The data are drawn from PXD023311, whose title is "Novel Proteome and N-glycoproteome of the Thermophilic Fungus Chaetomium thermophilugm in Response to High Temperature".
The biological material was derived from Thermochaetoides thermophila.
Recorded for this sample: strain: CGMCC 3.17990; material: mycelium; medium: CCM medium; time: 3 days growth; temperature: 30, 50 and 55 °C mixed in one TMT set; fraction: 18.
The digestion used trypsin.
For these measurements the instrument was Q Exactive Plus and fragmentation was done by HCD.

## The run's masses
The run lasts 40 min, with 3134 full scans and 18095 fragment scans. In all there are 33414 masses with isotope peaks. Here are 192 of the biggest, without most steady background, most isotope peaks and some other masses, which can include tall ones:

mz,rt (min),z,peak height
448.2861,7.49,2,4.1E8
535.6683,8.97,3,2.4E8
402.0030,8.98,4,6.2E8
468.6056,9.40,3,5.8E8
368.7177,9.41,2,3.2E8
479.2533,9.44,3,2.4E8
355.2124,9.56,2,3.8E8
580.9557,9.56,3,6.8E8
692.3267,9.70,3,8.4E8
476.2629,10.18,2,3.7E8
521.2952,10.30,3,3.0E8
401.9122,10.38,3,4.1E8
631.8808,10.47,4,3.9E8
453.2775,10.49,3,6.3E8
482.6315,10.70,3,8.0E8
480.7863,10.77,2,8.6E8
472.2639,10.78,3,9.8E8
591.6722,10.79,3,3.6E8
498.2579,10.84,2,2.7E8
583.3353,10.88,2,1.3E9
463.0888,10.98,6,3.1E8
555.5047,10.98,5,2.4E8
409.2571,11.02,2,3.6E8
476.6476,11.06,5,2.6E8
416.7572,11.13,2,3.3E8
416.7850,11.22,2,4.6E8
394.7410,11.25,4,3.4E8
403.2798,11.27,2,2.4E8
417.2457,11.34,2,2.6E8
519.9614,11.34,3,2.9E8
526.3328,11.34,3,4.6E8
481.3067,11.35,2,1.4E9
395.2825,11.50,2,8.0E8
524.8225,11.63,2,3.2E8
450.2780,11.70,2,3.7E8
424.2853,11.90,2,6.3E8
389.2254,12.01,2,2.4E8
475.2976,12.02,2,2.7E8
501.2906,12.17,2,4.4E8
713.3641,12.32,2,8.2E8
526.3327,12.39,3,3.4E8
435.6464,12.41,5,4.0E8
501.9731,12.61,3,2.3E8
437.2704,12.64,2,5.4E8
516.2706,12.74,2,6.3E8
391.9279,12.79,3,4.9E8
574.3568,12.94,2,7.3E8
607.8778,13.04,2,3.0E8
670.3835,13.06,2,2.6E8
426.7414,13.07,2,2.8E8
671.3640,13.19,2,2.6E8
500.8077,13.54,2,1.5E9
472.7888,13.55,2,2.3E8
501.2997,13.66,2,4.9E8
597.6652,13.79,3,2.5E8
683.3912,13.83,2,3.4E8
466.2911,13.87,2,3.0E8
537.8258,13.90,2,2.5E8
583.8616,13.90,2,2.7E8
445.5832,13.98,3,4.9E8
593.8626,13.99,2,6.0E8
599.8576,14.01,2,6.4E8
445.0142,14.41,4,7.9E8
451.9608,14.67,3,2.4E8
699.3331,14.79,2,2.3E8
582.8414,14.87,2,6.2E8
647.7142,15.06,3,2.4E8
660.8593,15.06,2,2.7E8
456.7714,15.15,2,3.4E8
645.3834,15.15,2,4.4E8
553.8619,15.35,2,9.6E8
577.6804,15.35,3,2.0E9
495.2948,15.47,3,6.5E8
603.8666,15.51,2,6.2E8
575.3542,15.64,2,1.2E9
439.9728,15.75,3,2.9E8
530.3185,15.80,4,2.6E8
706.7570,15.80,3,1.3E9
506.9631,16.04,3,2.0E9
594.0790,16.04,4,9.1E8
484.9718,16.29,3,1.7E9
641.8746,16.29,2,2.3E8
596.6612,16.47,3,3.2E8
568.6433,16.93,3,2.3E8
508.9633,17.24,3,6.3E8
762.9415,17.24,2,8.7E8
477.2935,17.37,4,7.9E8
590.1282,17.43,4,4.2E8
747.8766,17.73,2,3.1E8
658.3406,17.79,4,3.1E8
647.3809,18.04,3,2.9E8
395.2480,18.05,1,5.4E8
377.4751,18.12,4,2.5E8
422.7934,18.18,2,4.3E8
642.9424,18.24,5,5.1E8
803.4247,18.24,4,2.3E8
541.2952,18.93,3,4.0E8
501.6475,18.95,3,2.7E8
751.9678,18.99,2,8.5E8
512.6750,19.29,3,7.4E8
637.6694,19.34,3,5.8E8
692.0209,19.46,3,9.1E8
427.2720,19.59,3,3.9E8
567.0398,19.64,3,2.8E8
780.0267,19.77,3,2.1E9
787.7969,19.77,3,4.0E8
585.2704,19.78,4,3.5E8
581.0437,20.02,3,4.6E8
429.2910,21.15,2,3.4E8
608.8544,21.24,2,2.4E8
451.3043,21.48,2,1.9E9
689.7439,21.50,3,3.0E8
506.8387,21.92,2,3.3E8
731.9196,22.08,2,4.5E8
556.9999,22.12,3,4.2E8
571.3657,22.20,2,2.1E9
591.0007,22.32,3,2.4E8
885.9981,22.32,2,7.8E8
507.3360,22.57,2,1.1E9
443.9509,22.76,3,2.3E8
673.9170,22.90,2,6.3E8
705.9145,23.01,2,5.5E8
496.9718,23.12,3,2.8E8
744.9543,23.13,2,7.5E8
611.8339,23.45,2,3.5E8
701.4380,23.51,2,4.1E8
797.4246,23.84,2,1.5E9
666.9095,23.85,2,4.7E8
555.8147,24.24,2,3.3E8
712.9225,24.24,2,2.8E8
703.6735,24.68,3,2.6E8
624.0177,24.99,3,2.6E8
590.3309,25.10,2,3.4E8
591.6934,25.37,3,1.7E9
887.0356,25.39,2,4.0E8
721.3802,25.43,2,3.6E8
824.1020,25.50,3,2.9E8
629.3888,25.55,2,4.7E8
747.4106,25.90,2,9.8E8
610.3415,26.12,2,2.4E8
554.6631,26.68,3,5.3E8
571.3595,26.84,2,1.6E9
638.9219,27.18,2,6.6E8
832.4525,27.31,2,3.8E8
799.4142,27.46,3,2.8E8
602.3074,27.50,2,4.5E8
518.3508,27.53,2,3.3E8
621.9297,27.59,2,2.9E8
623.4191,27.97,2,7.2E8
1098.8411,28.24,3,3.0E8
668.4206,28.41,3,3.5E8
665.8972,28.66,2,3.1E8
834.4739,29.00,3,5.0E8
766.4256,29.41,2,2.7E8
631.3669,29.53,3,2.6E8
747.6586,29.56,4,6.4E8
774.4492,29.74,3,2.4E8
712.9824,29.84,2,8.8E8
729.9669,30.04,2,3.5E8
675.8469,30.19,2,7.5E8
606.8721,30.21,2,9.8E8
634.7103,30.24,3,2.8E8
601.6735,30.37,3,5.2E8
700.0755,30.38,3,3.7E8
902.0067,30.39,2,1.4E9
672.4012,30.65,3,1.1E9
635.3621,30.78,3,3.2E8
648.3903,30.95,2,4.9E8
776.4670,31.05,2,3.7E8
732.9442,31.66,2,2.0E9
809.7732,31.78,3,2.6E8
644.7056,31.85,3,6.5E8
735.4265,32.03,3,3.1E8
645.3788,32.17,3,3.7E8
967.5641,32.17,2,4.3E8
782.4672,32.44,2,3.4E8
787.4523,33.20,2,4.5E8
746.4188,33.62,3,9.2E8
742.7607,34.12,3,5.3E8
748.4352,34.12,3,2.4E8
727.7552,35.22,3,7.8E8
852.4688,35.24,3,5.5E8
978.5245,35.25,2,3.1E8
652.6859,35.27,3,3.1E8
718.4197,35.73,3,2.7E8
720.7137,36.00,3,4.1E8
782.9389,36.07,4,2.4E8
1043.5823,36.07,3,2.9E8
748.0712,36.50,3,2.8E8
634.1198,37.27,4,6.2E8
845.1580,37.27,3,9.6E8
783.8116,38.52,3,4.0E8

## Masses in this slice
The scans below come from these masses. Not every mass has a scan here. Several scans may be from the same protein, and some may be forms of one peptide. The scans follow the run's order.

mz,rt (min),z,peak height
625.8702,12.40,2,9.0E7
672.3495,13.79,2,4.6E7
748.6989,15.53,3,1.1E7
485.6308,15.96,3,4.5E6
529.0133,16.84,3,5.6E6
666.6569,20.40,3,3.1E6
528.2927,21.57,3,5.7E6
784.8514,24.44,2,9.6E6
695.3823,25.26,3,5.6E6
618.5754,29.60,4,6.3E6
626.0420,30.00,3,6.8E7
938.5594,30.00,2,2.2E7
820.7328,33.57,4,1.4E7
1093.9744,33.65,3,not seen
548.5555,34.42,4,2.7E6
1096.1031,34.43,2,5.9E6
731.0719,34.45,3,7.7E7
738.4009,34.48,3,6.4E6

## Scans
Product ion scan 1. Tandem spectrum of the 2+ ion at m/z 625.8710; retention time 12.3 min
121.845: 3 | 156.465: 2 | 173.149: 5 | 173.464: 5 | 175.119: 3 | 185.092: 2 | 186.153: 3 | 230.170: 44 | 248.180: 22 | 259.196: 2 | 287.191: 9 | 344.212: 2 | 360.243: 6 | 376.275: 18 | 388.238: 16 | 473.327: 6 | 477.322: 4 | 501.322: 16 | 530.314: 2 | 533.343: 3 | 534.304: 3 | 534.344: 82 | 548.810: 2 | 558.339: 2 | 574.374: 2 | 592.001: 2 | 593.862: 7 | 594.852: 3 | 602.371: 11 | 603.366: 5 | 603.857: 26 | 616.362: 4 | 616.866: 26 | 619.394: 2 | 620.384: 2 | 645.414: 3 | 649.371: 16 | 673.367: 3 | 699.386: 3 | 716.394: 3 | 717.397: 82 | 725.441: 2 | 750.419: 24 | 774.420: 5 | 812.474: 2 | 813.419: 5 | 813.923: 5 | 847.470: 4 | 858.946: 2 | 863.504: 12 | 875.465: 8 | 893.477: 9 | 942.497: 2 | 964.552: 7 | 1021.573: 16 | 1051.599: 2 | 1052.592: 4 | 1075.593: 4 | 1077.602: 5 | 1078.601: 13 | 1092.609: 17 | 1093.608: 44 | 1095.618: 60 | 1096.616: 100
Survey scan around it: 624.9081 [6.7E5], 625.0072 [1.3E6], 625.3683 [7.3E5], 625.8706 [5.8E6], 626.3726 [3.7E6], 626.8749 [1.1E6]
Putative peptide: [TMT6plex]-GTLTDGTK[TMT6plex]
Reliability: 0.99
Alternatives: nothing close
From: peptidylprolyl isomerase (CTHT_0068320, G0SH14, Chaetomium thermophilum)
Fragment assignments: 376.28 -> y1; 477.32 -> y2; 534.34 -> y3; 649.37 -> y4; 750.42 -> y5; 863.50 -> y6; 964.55 -> y7; 287.19 -> b1; 388.24 -> b2; 501.32 -> b3; 602.37 -> b4; 717.40 -> b5; 774.42 -> b6; 875.47 -> b7; 699.39 -> b5-H2O; 259.20 -> a1; 360.24 -> a2; 473.33 -> a3; 574.37 -> a4; 847.47 -> a7; 616.87 -> precursor-H2O++; 230.17 -> intact tag

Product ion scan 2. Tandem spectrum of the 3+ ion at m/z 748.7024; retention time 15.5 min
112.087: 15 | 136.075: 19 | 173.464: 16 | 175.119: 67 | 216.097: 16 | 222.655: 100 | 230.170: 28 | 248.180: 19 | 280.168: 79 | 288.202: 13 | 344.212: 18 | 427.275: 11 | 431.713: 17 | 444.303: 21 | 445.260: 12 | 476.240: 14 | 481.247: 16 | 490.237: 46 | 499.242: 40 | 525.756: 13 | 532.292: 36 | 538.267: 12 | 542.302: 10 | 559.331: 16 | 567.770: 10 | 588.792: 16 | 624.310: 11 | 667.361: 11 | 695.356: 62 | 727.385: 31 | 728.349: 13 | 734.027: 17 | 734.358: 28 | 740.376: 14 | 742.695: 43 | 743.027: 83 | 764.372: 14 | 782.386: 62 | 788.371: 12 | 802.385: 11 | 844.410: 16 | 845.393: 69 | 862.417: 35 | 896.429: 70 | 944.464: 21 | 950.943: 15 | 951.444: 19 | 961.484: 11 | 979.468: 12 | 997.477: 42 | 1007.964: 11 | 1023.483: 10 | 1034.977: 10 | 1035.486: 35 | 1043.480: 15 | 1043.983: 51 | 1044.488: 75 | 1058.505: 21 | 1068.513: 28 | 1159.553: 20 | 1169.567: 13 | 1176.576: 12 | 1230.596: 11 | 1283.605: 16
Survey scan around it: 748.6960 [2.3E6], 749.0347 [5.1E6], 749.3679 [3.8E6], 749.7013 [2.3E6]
Putative peptide: [TMT6plex]-NTSYSNTATNVGMDDLRR
Reliability: 0.99
Alternatives: nothing close
From: MIF4G domain-containing protein (CTHT_0071550, G0SFP0, Chaetomium thermophilum)
Fragment assignments: 175.12 -> y1; 444.30 -> y3; 222.66 -> y3++; 559.33 -> y4; 280.17 -> y4++; 862.42 -> y7; 431.71 -> y7++; 961.48 -> y8; 481.25 -> y8++; 538.27 -> y9++; 1176.58 -> y10; 588.79 -> y10++; 624.31 -> y11++; 950.94 -> y17++; 344.21 -> b1; 445.26 -> b2; 532.29 -> b3; 695.36 -> b4; 782.39 -> b5; 896.43 -> b6; 997.48 -> b7; 1068.51 -> b8; 1169.57 -> b9; 1283.61 -> b10; 1035.49 -> b17++; 427.28 -> y3-NH3; 542.30 -> y4-NH3; 788.37 -> y6-NH3; 844.41 -> y7-H2O; 845.39 -> y7-NH3; 944.46 -> y8-NH3; 1058.51 -> y9-NH3; 1159.55 -> y10-NH3; 1230.60 -> y11-NH3; 764.37 -> b5-H2O; 979.47 -> b7-H2O; 667.36 -> a4; 742.70 -> precursor-H2O+++; 743.03 -> precursor-NH3+++; 216.10 -> internal NT; 112.09 -> immonium R-NH3; 136.08 -> immonium Y; 230.17 -> intact tag; 951.44 -> y17++ M+1

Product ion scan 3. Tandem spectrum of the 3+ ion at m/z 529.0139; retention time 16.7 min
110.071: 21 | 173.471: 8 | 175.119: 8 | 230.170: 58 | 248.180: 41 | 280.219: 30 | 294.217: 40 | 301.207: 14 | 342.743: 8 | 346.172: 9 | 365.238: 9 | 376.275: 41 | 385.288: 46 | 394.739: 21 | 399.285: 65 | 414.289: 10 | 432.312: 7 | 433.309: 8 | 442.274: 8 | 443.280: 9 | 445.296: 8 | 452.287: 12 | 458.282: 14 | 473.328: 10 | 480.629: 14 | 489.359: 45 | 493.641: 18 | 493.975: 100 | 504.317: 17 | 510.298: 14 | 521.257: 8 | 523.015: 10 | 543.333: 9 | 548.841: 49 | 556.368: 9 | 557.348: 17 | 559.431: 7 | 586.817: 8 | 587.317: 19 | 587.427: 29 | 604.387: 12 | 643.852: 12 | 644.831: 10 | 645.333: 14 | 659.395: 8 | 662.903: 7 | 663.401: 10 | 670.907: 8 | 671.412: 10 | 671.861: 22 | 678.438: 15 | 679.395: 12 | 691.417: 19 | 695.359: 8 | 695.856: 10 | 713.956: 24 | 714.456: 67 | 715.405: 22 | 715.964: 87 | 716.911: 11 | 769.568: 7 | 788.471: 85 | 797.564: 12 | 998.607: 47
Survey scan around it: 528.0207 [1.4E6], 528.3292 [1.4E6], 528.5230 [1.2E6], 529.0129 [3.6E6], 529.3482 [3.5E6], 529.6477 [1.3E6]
Putative peptide: [TMT6plex]-K[TMT6plex]PLPSDLK[TMT6plex]
Reliability: 0.99
Alternatives: nothing close
From: N-terminal acetyltransferase C complex catalytic subunit mak3-like protein (CTHT_0048380, G0SAZ9, Chaetomium thermophilum)
Fragment assignments: 376.28 -> y1; 489.36 -> y2; 604.39 -> y3; 691.42 -> y4; 788.47 -> y5; 394.74 -> y5++; 998.61 -> y7; 587.43 -> b1; 294.22 -> b1++; 342.74 -> b2++; 797.56 -> b3; 399.29 -> b3++; 548.84 -> b6++; 442.27 -> y6-H2O++; 559.43 -> a1; 769.57 -> a3; 523.02 -> precursor-H2O+++; 230.17 -> intact tag

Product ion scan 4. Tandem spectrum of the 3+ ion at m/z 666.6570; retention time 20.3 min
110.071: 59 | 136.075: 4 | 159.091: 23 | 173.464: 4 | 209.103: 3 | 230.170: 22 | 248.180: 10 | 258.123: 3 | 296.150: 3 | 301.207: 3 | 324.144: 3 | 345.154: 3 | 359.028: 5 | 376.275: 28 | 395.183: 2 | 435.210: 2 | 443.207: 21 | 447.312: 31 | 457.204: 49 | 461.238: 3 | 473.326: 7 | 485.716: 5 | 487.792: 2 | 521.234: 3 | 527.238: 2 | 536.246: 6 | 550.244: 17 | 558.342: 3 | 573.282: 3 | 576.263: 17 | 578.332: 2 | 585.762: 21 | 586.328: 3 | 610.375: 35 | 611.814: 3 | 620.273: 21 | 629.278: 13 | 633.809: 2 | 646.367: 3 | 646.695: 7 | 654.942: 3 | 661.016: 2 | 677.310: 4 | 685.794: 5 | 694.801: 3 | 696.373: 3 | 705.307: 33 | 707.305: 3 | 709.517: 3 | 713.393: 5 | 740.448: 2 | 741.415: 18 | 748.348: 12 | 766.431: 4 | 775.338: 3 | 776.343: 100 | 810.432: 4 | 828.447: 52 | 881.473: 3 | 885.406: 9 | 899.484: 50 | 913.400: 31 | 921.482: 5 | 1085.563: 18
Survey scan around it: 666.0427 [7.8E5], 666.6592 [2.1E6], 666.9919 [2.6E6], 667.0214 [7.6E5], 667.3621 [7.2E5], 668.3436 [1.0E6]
Putative peptide: [TMT6plex]-AC[Carbamidomethyl]DEAHWASMYAK[TMT6plex]
Reliability: 0.99
Alternatives: nothing close
From: MIF4G domain-containing protein (CTHT_0071550, G0SFP0, Chaetomium thermophilum)
Fragment assignments: 376.28 -> y1; 447.31 -> y2; 610.38 -> y3; 741.42 -> y4; 828.45 -> y5; 899.48 -> y6; 1085.56 -> y7; 611.81 -> y8++; 301.21 -> b1; 461.24 -> b2; 576.26 -> b3; 705.31 -> b4; 776.34 -> b5; 913.40 -> b6; 457.20 -> b6++; 550.24 -> b7++; 585.76 -> b8++; 629.28 -> b9++; 694.80 -> b10++; 810.43 -> y5-H2O; 881.47 -> y6-H2O; 620.27 -> b9-H2O++; 685.79 -> b10-H2O++; 677.31 -> a4; 748.35 -> a5; 885.41 -> a6; 209.10 -> internal AH; 258.12 -> internal WA; 296.15 -> internal HW-CO; 324.14 -> internal HW; 345.15 -> internal WAS; 395.18 -> internal AHW; 110.07 -> immonium H; 136.08 -> immonium Y; 159.09 -> immonium W; 230.17 -> intact tag

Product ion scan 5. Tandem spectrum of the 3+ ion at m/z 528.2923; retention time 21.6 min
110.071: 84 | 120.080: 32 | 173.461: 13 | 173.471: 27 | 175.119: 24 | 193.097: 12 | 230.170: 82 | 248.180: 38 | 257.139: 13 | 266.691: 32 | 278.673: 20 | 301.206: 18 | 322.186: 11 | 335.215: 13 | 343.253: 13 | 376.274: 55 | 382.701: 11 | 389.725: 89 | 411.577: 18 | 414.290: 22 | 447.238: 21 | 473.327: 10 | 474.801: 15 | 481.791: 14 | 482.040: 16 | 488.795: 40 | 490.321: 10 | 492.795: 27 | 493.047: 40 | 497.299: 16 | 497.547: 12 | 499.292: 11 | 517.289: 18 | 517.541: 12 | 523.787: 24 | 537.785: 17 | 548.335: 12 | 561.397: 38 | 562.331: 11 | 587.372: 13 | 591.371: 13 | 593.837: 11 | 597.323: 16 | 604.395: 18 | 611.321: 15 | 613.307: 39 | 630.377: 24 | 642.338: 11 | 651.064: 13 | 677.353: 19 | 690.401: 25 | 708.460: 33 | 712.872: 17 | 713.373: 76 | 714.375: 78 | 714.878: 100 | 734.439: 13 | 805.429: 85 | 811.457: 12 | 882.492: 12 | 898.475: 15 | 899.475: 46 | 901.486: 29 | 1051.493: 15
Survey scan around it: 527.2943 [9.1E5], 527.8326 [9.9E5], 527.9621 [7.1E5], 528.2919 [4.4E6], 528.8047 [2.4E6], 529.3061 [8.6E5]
Putative peptide: [TMT6plex]-AIFEDMDRK[TMT6plex]
Reliability: 0.99
Alternatives: nothing close
From: Nucleoporin NDC1 (NDC1, G0S235, Chaetomium thermophilum)
Fragment assignments: 376.27 -> y1; 266.69 -> y2++; 389.73 -> y4++; 447.24 -> y5++; 301.21 -> b1; 414.29 -> b2; 690.40 -> b4; 805.43 -> b5; 1051.49 -> b7; 630.38 -> y3-NH3; 120.08 -> immonium F; 230.17 -> intact tag

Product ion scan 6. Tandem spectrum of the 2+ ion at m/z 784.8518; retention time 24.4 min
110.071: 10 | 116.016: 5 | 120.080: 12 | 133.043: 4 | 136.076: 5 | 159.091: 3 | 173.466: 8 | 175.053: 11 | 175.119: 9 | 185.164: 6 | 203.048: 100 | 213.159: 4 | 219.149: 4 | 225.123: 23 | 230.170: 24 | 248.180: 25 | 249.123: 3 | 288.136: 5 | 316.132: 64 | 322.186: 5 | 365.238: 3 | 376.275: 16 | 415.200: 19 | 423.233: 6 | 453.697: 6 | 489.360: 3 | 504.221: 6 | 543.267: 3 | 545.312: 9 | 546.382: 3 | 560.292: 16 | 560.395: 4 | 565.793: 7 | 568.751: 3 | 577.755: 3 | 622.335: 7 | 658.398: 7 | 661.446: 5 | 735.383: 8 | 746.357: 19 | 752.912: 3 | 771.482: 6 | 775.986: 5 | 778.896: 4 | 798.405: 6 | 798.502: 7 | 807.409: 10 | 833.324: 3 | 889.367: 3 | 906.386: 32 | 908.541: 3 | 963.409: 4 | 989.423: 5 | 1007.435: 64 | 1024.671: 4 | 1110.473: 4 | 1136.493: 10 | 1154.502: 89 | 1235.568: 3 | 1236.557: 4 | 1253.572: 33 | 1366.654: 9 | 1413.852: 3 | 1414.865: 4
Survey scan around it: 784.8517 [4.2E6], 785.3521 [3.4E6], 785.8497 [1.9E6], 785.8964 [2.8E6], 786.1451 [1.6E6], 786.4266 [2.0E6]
Putative peptide: [Acetyl]-C[Carbamidomethyl]IVFTC[Carbamidomethyl]GEHTFR
Reliability: 0.99
Alternatives: nothing close
From: Rhodopsin family protein (CTHT_0058970, G0SD00, Chaetomium thermophilum)
Fragment assignments: 175.12 -> y1; 322.19 -> y2; 423.23 -> y3; 560.29 -> y4; 746.36 -> y6; 906.39 -> y7; 453.70 -> y7++; 1007.44 -> y8; 504.22 -> y8++; 1154.50 -> y9; 577.76 -> y9++; 1253.57 -> y10; 1366.65 -> y11; 203.05 -> b1; 316.13 -> b2; 415.20 -> b3; 543.27 -> y4-NH3; 889.37 -> y7-NH3; 989.42 -> y8-H2O; 1136.49 -> y9-H2O; 568.75 -> y9-H2O++; 1235.57 -> y10-H2O; 175.05 -> a1; 288.14 -> a2; 185.16 -> internal IV-CO; 213.16 -> internal IV; 249.12 -> internal FT; 110.07 -> immonium H; 120.08 -> immonium F; 133.04 -> immonium C(cam)

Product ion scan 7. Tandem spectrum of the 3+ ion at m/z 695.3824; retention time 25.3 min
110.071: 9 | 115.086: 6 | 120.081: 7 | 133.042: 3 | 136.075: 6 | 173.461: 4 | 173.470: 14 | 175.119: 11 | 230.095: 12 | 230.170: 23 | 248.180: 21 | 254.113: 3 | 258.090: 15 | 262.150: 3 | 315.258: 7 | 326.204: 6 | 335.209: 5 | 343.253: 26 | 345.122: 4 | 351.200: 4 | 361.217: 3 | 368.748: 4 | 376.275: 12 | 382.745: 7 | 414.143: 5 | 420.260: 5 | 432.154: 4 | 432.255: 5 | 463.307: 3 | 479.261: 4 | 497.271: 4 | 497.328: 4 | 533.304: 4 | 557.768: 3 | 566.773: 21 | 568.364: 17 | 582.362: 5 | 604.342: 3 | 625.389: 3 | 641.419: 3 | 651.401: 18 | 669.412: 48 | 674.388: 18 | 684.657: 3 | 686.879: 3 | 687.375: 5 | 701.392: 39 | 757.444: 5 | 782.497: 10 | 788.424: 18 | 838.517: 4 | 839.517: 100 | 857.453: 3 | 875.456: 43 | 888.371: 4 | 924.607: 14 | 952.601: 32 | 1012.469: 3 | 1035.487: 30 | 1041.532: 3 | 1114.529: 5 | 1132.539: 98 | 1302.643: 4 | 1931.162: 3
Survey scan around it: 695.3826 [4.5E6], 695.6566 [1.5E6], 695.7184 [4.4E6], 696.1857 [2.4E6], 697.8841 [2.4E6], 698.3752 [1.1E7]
Putative peptide: [TMT6plex]-LPGATLGLPC[Carbamidomethyl]SSPATAVSR
Reliability: 0.99
Alternatives: nothing close
From: Enoyl-CoA hydratase domain-containing protein 3, mitochondrial (CTHT_0055670, G0SC26, Chaetomium thermophilum)
Fragment assignments: 175.12 -> y1; 262.15 -> y2; 361.22 -> y3; 432.26 -> y4; 533.30 -> y5; 604.34 -> y6; 701.39 -> y7; 351.20 -> y7++; 788.42 -> y8; 875.46 -> y9; 1035.49 -> y10; 1132.54 -> y11; 566.77 -> y11++; 1302.64 -> y13; 343.25 -> b1; 497.33 -> b3; 568.36 -> b4; 669.41 -> b5; 782.50 -> b6; 839.52 -> b7; 952.60 -> b8; 857.45 -> y9-H2O; 1114.53 -> y11-H2O; 557.77 -> y11-H2O++; 651.40 -> b5-H2O; 315.26 -> a1; 641.42 -> a5; 924.61 -> a8; 230.10 -> internal PC[Carbamidomethyl]-CO; 258.09 -> internal PC[Carbamidomethyl]; 345.12 -> internal PC[Carbamidomethyl]S; 432.15 -> internal PC[Carbamidomethyl]SS; 497.27 -> internal PGATLG; 133.04 -> immonium C(cam); 230.17 -> intact tag

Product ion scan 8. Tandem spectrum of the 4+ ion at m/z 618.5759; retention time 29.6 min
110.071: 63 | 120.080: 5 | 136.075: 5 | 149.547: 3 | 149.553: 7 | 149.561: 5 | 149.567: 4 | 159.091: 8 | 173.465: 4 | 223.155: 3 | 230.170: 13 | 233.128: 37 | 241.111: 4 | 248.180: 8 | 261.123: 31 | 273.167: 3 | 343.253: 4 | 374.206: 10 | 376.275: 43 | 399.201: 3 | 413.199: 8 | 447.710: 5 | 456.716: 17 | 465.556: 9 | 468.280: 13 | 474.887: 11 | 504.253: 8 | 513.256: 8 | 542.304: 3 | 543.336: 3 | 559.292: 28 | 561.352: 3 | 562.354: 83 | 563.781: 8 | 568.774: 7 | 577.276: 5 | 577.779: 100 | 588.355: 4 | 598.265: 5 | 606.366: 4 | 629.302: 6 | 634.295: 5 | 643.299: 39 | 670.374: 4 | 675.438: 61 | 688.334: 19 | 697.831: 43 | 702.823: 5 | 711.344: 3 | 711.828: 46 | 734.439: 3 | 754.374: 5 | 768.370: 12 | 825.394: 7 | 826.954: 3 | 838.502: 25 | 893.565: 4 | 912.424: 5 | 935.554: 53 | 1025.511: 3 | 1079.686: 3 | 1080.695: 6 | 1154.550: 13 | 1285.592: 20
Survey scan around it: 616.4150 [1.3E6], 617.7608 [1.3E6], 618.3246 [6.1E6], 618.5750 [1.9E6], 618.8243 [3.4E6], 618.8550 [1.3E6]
Putative peptide: unknown

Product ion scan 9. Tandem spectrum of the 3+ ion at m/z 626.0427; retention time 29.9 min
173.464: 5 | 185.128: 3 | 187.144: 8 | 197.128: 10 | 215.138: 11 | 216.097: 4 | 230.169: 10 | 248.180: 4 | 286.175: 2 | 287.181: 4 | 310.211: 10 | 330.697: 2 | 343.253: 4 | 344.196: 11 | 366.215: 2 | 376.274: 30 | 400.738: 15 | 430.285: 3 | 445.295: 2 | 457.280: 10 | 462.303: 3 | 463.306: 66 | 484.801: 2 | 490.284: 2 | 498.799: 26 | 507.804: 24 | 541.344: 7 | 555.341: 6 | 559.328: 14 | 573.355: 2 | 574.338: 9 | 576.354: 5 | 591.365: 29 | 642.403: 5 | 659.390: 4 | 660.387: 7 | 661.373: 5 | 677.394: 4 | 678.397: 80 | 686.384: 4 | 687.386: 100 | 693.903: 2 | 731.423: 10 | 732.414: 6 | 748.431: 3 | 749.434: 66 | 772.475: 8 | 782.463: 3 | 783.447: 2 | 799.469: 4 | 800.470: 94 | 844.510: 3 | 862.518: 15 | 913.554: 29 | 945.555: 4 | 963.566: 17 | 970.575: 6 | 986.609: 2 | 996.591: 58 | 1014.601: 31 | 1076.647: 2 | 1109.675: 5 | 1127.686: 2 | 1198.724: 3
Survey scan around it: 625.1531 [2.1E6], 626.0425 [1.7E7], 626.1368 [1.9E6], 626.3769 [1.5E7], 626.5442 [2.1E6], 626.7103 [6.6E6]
Putative peptide: [TMT6plex]-ISEQILTIASQSK[TMT6plex]
Reliability: 0.99
Alternatives: nothing close
From: MIF4G domain-containing protein (CTHT_0071550, G0SFP0, Chaetomium thermophilum)
Fragment assignments: 376.27 -> y1; 463.31 -> y2; 591.37 -> y3; 678.40 -> y4; 749.43 -> y5; 862.52 -> y6; 963.57 -> y7; 1076.65 -> y8; 343.25 -> b1; 430.29 -> b2; 559.33 -> b3; 687.39 -> b4; 800.47 -> b5; 913.55 -> b6; 1014.60 -> b7; 1127.69 -> b8; 1198.72 -> b9; 445.30 -> y2-H2O; 573.36 -> y3-H2O; 574.34 -> y3-NH3; 287.18 -> y3-H2O++; 660.39 -> y4-H2O; 661.37 -> y4-NH3; 330.70 -> y4-H2O++; 731.42 -> y5-H2O; 732.41 -> y5-NH3; 366.22 -> y5-H2O++; 844.51 -> y6-H2O; 945.56 -> y7-H2O; 782.46 -> b5-H2O; 783.45 -> b5-NH3; 996.59 -> b7-H2O; 1109.68 -> b8-H2O; 659.39 -> a4; 772.48 -> a5; 986.61 -> a7; 185.13 -> internal IA; 187.14 -> internal LT-CO; 197.13 -> internal LT-H2O; 215.14 -> internal LT; 216.10 -> internal SQ; 286.18 -> internal TIA; 230.17 -> intact tag

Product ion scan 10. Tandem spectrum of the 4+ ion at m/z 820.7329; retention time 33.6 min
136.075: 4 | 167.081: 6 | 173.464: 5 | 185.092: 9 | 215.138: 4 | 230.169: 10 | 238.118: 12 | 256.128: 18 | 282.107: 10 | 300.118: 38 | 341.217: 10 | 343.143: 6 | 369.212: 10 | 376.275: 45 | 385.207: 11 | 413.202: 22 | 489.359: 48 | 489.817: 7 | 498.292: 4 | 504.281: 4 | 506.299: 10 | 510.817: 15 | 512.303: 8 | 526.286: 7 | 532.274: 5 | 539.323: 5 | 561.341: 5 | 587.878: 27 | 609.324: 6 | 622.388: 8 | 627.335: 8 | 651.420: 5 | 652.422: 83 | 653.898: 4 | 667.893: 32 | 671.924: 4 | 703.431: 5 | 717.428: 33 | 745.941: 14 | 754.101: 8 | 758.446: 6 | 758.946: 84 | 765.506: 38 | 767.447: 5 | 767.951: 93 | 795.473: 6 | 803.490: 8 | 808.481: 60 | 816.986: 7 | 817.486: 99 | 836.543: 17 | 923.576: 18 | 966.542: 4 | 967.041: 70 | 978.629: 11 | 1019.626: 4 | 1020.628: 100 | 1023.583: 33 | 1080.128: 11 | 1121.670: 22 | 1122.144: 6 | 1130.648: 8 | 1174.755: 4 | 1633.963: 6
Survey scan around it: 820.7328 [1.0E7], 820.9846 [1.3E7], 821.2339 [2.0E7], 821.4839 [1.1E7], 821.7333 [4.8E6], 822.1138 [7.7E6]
Putative peptide: [TMT6plex]-APRPTLLPVC[Carbamidomethyl]VTVPSDLLTPSAIYLK[TMT6plex]
Reliability: 0.99
Alternatives: nothing close
From: Anthranilate synthase component I-like protein (CTHT_0045450, G0S9D5, Chaetomium thermophilum)
Fragment assignments: 376.28 -> y1; 489.36 -> y2; 652.42 -> y3; 765.51 -> y4; 836.54 -> y5; 923.58 -> y6; 1020.63 -> y7; 510.82 -> y7++; 1121.67 -> y8; 561.34 -> y8++; 978.63 -> b7; 489.82 -> b7++; 1174.76 -> b9; 587.88 -> b9++; 667.89 -> b10++; 717.43 -> b11++; 767.95 -> b12++; 1633.96 -> b13; 817.49 -> b13++; 967.04 -> b16++; 1023.58 -> b17++; 1080.13 -> b18++; 1130.65 -> b19++; 758.95 -> b12-H2O++; 808.48 -> b13-H2O++; 1122.14 -> b19-NH3++; 167.08 -> internal PS-H2O; 185.09 -> internal PS; 215.14 -> internal TL; 238.12 -> internal PSA-H2O; 256.13 -> internal PSA; 282.11 -> internal PSD-H2O; 300.12 -> internal PSD; 369.21 -> internal PSAI; 385.21 -> internal TVPS; 413.20 -> internal PSDL; 526.29 -> internal PSDLL; 532.27 -> internal PSAIY; 627.34 -> internal PSDLLT; 136.08 -> immonium Y; 230.17 -> intact tag

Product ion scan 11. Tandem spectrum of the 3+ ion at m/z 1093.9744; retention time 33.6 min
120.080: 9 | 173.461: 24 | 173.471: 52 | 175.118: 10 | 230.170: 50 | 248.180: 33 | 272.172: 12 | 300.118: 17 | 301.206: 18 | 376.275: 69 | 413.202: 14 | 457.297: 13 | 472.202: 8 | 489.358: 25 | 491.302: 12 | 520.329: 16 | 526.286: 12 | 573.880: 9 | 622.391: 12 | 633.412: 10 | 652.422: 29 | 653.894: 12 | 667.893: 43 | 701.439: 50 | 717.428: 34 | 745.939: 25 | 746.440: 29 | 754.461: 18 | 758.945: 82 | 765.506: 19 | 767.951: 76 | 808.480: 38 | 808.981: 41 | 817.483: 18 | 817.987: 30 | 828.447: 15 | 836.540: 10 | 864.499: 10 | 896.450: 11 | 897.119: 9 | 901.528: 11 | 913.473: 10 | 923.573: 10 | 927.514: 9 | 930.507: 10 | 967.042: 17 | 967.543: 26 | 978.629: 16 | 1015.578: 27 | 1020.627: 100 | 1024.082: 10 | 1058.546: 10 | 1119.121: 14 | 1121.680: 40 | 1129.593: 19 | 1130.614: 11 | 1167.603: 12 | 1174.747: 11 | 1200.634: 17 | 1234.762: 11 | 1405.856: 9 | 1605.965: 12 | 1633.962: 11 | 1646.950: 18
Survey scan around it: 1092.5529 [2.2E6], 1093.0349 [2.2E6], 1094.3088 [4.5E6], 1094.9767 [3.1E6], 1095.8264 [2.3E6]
The same neutral mass as scan 10, in a different charge state and at about the same time. The peaks in common include scan 10's y1, y2, y3, y4, y5, y6, y7 and y8.
Putative peptide: [TMT6plex]-APRPTLLPVC[Carbamidomethyl]VTVPSDLLTPSAIYLK[TMT6plex]
Reliability: 0.99
Alternatives: nothing close
From: Anthranilate synthase component I-like protein (CTHT_0045450, G0S9D5, Chaetomium thermophilum)
Fragment assignments: 376.28 -> y1; 489.36 -> y2; 652.42 -> y3; 765.51 -> y4; 836.54 -> y5; 923.57 -> y6; 1020.63 -> y7; 1121.68 -> y8; 1234.76 -> y9; 1646.95 -> y13; 301.21 -> b1; 978.63 -> b7; 1174.75 -> b9; 667.89 -> b10++; 717.43 -> b11++; 767.95 -> b12++; 1633.96 -> b13; 817.48 -> b13++; 967.04 -> b16++; 758.95 -> b12-H2O++; 808.48 -> b13-H2O++; 1605.97 -> a13; 300.12 -> internal PSD; 413.20 -> internal PSDL; 526.29 -> internal PSDLL; 230.17 -> intact tag; 808.98 -> b13-H2O++ M+1; 817.99 -> b13++ M+1; 967.54 -> b16++ M+1

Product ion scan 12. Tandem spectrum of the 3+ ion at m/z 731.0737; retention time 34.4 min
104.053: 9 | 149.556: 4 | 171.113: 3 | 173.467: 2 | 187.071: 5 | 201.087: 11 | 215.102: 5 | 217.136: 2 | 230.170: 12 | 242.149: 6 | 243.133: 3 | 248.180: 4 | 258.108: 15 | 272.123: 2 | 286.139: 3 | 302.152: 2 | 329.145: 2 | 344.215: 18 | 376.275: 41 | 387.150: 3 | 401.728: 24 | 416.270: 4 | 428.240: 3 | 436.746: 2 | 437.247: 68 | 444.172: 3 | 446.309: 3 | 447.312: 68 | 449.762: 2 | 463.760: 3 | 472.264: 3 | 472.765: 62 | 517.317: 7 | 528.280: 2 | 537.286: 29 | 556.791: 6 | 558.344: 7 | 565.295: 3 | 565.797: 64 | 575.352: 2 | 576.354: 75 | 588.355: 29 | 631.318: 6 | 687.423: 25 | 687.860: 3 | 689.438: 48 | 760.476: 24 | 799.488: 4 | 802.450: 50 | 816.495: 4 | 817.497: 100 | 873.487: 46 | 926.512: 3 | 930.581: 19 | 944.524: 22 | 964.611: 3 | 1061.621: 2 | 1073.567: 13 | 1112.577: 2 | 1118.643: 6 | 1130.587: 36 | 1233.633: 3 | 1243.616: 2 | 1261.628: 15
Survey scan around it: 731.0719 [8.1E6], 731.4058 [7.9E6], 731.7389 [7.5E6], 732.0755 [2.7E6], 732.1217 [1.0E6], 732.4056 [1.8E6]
Putative peptide: [TMT6plex]-SVTAVDAAEGMIGALEAK[TMT6plex]
Reliability: 0.99
Alternatives: nothing close
From: S-adenosyl-L-methionine-dependent methyltransferase (CTHT_0037410, G0S7Y2, Chaetomium thermophilum)
Fragment assignments: 376.28 -> y1; 447.31 -> y2; 576.35 -> y3; 689.44 -> y4; 760.48 -> y5; 817.50 -> y6; 930.58 -> y7; 1061.62 -> y8; 1118.64 -> y9; 416.27 -> b2; 517.32 -> b3; 588.36 -> b4; 687.42 -> b5; 802.45 -> b6; 873.49 -> b7; 944.52 -> b8; 1073.57 -> b9; 1130.59 -> b10; 1261.63 -> b11; 558.34 -> y3-H2O; 799.49 -> y6-H2O; 926.51 -> b8-H2O; 1112.58 -> b10-H2O; 1243.62 -> b11-H2O; 1233.63 -> a11; 171.11 -> internal AV; 187.07 -> internal DA; 201.09 -> internal AE; 215.10 -> internal VD; 242.15 -> internal IGA; 243.13 -> internal LE; 258.11 -> internal DAA; 272.12 -> internal AAE; 286.14 -> internal AVD; 302.15 -> internal GMI; 329.15 -> internal AAEG; 387.15 -> internal DAAE; 104.05 -> immonium M; 230.17 -> intact tag

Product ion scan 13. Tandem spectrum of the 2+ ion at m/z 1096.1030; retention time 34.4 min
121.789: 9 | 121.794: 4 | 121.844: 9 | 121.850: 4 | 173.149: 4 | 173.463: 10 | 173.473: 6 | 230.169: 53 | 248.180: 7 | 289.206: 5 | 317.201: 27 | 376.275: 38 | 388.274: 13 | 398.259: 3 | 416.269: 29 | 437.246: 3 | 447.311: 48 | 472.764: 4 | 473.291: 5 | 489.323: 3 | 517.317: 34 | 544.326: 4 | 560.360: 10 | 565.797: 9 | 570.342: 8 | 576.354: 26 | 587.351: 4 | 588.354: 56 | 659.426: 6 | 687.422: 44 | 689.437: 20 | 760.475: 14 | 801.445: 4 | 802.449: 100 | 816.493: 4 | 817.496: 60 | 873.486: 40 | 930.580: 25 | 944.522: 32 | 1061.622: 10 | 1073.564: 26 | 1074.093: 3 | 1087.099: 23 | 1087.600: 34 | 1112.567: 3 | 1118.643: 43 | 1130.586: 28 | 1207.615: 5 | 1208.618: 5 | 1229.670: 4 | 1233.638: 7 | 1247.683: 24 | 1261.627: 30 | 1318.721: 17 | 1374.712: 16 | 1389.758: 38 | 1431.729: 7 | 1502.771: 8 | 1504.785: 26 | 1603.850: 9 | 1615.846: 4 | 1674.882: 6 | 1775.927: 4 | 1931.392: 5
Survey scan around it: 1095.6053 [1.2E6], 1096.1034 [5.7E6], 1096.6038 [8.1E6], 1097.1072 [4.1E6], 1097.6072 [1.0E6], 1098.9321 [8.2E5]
The same neutral mass as scan 12, at another charge and at about the same time. Shared peaks include scan 12's y2, y3, y4, y5, y6, y7, y8 and y9.
Putative peptide: [TMT6plex]-SVTAVDAAEGMIGALEAK[TMT6plex]
Reliability: 0.99
Alternatives: nothing close
From: S-adenosyl-L-methionine-dependent methyltransferase (CTHT_0037410, G0S7Y2, Chaetomium thermophilum)
Fragment assignments: 376.28 -> y1; 447.31 -> y2; 576.35 -> y3; 689.44 -> y4; 760.48 -> y5; 817.50 -> y6; 930.58 -> y7; 1061.62 -> y8; 1118.64 -> y9; 1247.68 -> y10; 1318.72 -> y11; 1389.76 -> y12; 1504.79 -> y13; 1603.85 -> y14; 1674.88 -> y15; 1775.93 -> y16; 317.20 -> b1; 416.27 -> b2; 517.32 -> b3; 588.35 -> b4; 687.42 -> b5; 802.45 -> b6; 873.49 -> b7; 944.52 -> b8; 1073.56 -> b9; 1130.59 -> b10; 1261.63 -> b11; 1374.71 -> b12; 1431.73 -> b13; 1502.77 -> b14; 1615.85 -> b15; 1229.67 -> y10-H2O; 398.26 -> b2-H2O; 570.34 -> b4-H2O; 1112.57 -> b10-H2O; 289.21 -> a1; 388.27 -> a2; 489.32 -> a3; 560.36 -> a4; 659.43 -> a5; 1233.64 -> a11; 1087.10 -> precursor-H2O++; 230.17 -> intact tag; 1087.60 -> precursor-H2O++ M+1

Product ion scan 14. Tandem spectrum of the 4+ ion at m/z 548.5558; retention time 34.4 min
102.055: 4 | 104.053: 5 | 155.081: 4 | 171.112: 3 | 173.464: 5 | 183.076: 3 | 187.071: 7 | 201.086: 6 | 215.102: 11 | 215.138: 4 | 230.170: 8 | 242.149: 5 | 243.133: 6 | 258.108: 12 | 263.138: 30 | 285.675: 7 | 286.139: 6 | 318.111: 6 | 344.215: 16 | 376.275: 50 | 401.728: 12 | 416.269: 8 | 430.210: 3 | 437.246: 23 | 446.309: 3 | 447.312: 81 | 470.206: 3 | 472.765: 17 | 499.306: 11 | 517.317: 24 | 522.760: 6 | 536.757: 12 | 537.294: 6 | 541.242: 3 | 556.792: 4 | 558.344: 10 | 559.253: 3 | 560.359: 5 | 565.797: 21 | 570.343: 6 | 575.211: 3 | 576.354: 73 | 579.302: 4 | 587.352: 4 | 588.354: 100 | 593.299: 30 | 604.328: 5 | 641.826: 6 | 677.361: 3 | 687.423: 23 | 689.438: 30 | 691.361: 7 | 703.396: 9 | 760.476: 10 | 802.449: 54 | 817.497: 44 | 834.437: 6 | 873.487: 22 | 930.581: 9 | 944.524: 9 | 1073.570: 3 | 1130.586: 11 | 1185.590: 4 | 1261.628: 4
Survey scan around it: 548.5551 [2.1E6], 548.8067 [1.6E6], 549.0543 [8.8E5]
Same neutral mass as scan 13, in a different charge state and at about the same time. Recurring here: scan 13's b11, y1, y2, y3, y4, y5, y6 and y7.
Putative peptide: [TMT6plex]-SVTAVDAAEGMIGALEAK[TMT6plex]
Reliability: 0.99
Alternatives: nothing close
From: S-adenosyl-L-methionine-dependent methyltransferase (CTHT_0037410, G0S7Y2, Chaetomium thermophilum)
Fragment assignments: 376.28 -> y1; 447.31 -> y2; 576.35 -> y3; 689.44 -> y4; 760.48 -> y5; 817.50 -> y6; 930.58 -> y7; 416.27 -> b2; 517.32 -> b3; 588.35 -> b4; 687.42 -> b5; 802.45 -> b6; 873.49 -> b7; 944.52 -> b8; 1073.57 -> b9; 1130.59 -> b10; 1261.63 -> b11; 558.34 -> y3-H2O; 499.31 -> b3-H2O; 570.34 -> b4-H2O; 560.36 -> a4; 171.11 -> internal AV; 183.08 -> internal AE-H2O; 187.07 -> internal DA; 201.09 -> internal AE; 215.10 -> internal VD; 215.14 -> internal LE-CO; 242.15 -> internal IGA; 243.13 -> internal LE; 258.11 -> internal DAA; 286.14 -> internal AVD; 318.11 -> internal EGM; 102.06 -> immonium E; 104.05 -> immonium M; 230.17 -> intact tag

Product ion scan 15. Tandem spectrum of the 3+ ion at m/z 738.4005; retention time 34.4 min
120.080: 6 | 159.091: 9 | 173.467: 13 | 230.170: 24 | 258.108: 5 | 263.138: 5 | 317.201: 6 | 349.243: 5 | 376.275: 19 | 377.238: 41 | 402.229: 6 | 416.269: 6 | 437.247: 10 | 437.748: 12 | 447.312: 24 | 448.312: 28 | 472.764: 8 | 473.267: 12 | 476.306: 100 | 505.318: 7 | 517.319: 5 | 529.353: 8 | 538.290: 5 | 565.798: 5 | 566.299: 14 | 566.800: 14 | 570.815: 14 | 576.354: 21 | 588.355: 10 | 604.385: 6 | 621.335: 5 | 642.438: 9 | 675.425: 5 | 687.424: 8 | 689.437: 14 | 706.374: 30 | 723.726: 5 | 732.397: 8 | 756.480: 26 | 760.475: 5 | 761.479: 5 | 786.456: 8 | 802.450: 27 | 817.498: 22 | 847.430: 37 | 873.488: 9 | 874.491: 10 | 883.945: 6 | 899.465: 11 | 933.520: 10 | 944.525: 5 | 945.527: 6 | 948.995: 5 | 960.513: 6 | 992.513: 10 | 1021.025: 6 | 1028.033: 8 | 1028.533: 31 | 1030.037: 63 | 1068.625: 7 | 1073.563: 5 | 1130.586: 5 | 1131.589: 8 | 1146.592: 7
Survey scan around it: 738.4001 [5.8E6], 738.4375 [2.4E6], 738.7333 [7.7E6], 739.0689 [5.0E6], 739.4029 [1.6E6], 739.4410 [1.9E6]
Putative peptide: unassigned

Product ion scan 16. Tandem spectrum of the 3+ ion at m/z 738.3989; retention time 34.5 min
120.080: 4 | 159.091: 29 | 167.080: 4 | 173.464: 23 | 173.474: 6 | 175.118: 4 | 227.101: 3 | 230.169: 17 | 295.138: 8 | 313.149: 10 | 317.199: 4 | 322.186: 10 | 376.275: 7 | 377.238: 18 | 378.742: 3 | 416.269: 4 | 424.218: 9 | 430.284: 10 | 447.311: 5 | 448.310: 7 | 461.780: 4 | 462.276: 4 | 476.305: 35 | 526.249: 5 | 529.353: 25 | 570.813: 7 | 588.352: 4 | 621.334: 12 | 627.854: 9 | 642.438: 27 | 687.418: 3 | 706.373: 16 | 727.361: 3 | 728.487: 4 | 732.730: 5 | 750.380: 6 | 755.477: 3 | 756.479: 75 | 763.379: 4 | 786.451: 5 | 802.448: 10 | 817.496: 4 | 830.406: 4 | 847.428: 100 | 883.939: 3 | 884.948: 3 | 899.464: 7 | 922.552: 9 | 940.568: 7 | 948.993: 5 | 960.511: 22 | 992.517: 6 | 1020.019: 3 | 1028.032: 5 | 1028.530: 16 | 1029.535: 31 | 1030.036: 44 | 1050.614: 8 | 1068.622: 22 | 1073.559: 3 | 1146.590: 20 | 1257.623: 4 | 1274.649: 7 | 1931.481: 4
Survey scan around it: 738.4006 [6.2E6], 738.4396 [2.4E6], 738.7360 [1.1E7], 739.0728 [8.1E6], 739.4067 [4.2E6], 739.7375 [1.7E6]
Putative peptide: [TMT6plex]-SVTAVDAAEGMIGALEAK[TMT6plex] + a sodium ion in place of a proton (+21.982 Da) (site open)
Reliability: 0.40
Alternatives: nothing close
From: S-adenosyl-L-methionine-dependent methyltransferase (CTHT_0037410, G0S7Y2, Chaetomium thermophilum), if the peptide is right
Fragment assignments: 376.28 -> y1; 447.31 -> y2; 570.81 -> y9++; 706.37 -> y12++; 899.46 -> y16++; 948.99 -> y17++; 317.20 -> b1; 416.27 -> b2; 588.35 -> b4; 687.42 -> b5; 802.45 -> b6; 1073.56 -> b9; 430.28 -> y2-NH3; 732.73 -> precursor-NH3+++; 230.17 -> intact tag

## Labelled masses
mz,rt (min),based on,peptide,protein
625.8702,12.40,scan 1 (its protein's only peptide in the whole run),[TMT6plex]-GTLTDGTK[TMT6plex],peptidylprolyl isomerase (G0SH14) (rests on one peptide)
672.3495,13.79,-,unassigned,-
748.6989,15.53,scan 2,[TMT6plex]-NTSYSNTATNVGMDDLRR,MIF4G domain-containing protein (G0SFP0)
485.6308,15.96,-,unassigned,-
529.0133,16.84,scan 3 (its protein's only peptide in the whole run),[TMT6plex]-K[TMT6plex]PLPSDLK[TMT6plex],N-terminal acetyltransferase C complex catalytic subunit mak3-like protein (G0SAZ9) (rests on one peptide)
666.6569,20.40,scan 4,[TMT6plex]-AC[Carbamidomethyl]DEAHWASMYAK[TMT6plex],MIF4G domain-containing protein (G0SFP0)
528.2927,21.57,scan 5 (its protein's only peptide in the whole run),[TMT6plex]-AIFEDMDRK[TMT6plex],NDC1 (rests on one peptide)
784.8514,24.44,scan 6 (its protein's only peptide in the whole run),[Acetyl]-C[Carbamidomethyl]IVFTC[Carbamidomethyl]GEHTFR,Rhodopsin family protein (G0SD00) (rests on one peptide)
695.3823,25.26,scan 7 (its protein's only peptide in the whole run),[TMT6plex]-LPGATLGLPC[Carbamidomethyl]SSPATAVSR,"Enoyl-CoA hydratase domain-containing protein 3, mitochondrial (G0SC26) (rests on one peptide)"
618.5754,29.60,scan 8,unassigned,-
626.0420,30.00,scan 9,[TMT6plex]-ISEQILTIASQSK[TMT6plex],MIF4G domain-containing protein (G0SFP0)
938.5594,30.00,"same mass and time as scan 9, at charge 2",[TMT6plex]-ISEQILTIASQSK[TMT6plex],MIF4G domain-containing protein (G0SFP0)
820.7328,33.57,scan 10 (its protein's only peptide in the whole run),[TMT6plex]-APRPTLLPVC[Carbamidomethyl]VTVPSDLLTPSAIYLK[TMT6plex],Anthranilate synthase component I-like protein (G0S9D5) (rests on one peptide)
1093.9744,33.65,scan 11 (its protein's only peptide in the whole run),[TMT6plex]-APRPTLLPVC[Carbamidomethyl]VTVPSDLLTPSAIYLK[TMT6plex],Anthranilate synthase component I-like protein (G0S9D5) (rests on one peptide)
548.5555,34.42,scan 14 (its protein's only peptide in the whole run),[TMT6plex]-SVTAVDAAEGMIGALEAK[TMT6plex],S-adenosyl-L-methionine-dependent methyltransferase (G0S7Y2) (rests on one peptide)
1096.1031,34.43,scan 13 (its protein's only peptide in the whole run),[TMT6plex]-SVTAVDAAEGMIGALEAK[TMT6plex],S-adenosyl-L-methionine-dependent methyltransferase (G0S7Y2) (rests on one peptide)
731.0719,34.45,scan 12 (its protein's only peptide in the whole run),[TMT6plex]-SVTAVDAAEGMIGALEAK[TMT6plex],S-adenosyl-L-methionine-dependent methyltransferase (G0S7Y2) (rests on one peptide)
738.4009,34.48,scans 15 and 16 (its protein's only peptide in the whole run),[TMT6plex]-SVTAVDAAEGMIGALEAK[TMT6plex] + a sodium ion in place of a proton (+21.982 Da) (site open) (only a guess),"S-adenosyl-L-methionine-dependent methyltransferase (G0S7Y2), if the peptide is right (rests on one peptide)"

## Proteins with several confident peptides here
- Scans 2, 4 and 9: 3 peptides of MIF4G domain-containing protein (CTHT_0071550, G0SFP0, Chaetomium thermophilum). These scans cover residues 1211-1223, 1242-1254 and 1485-1502 of its 1608 residues.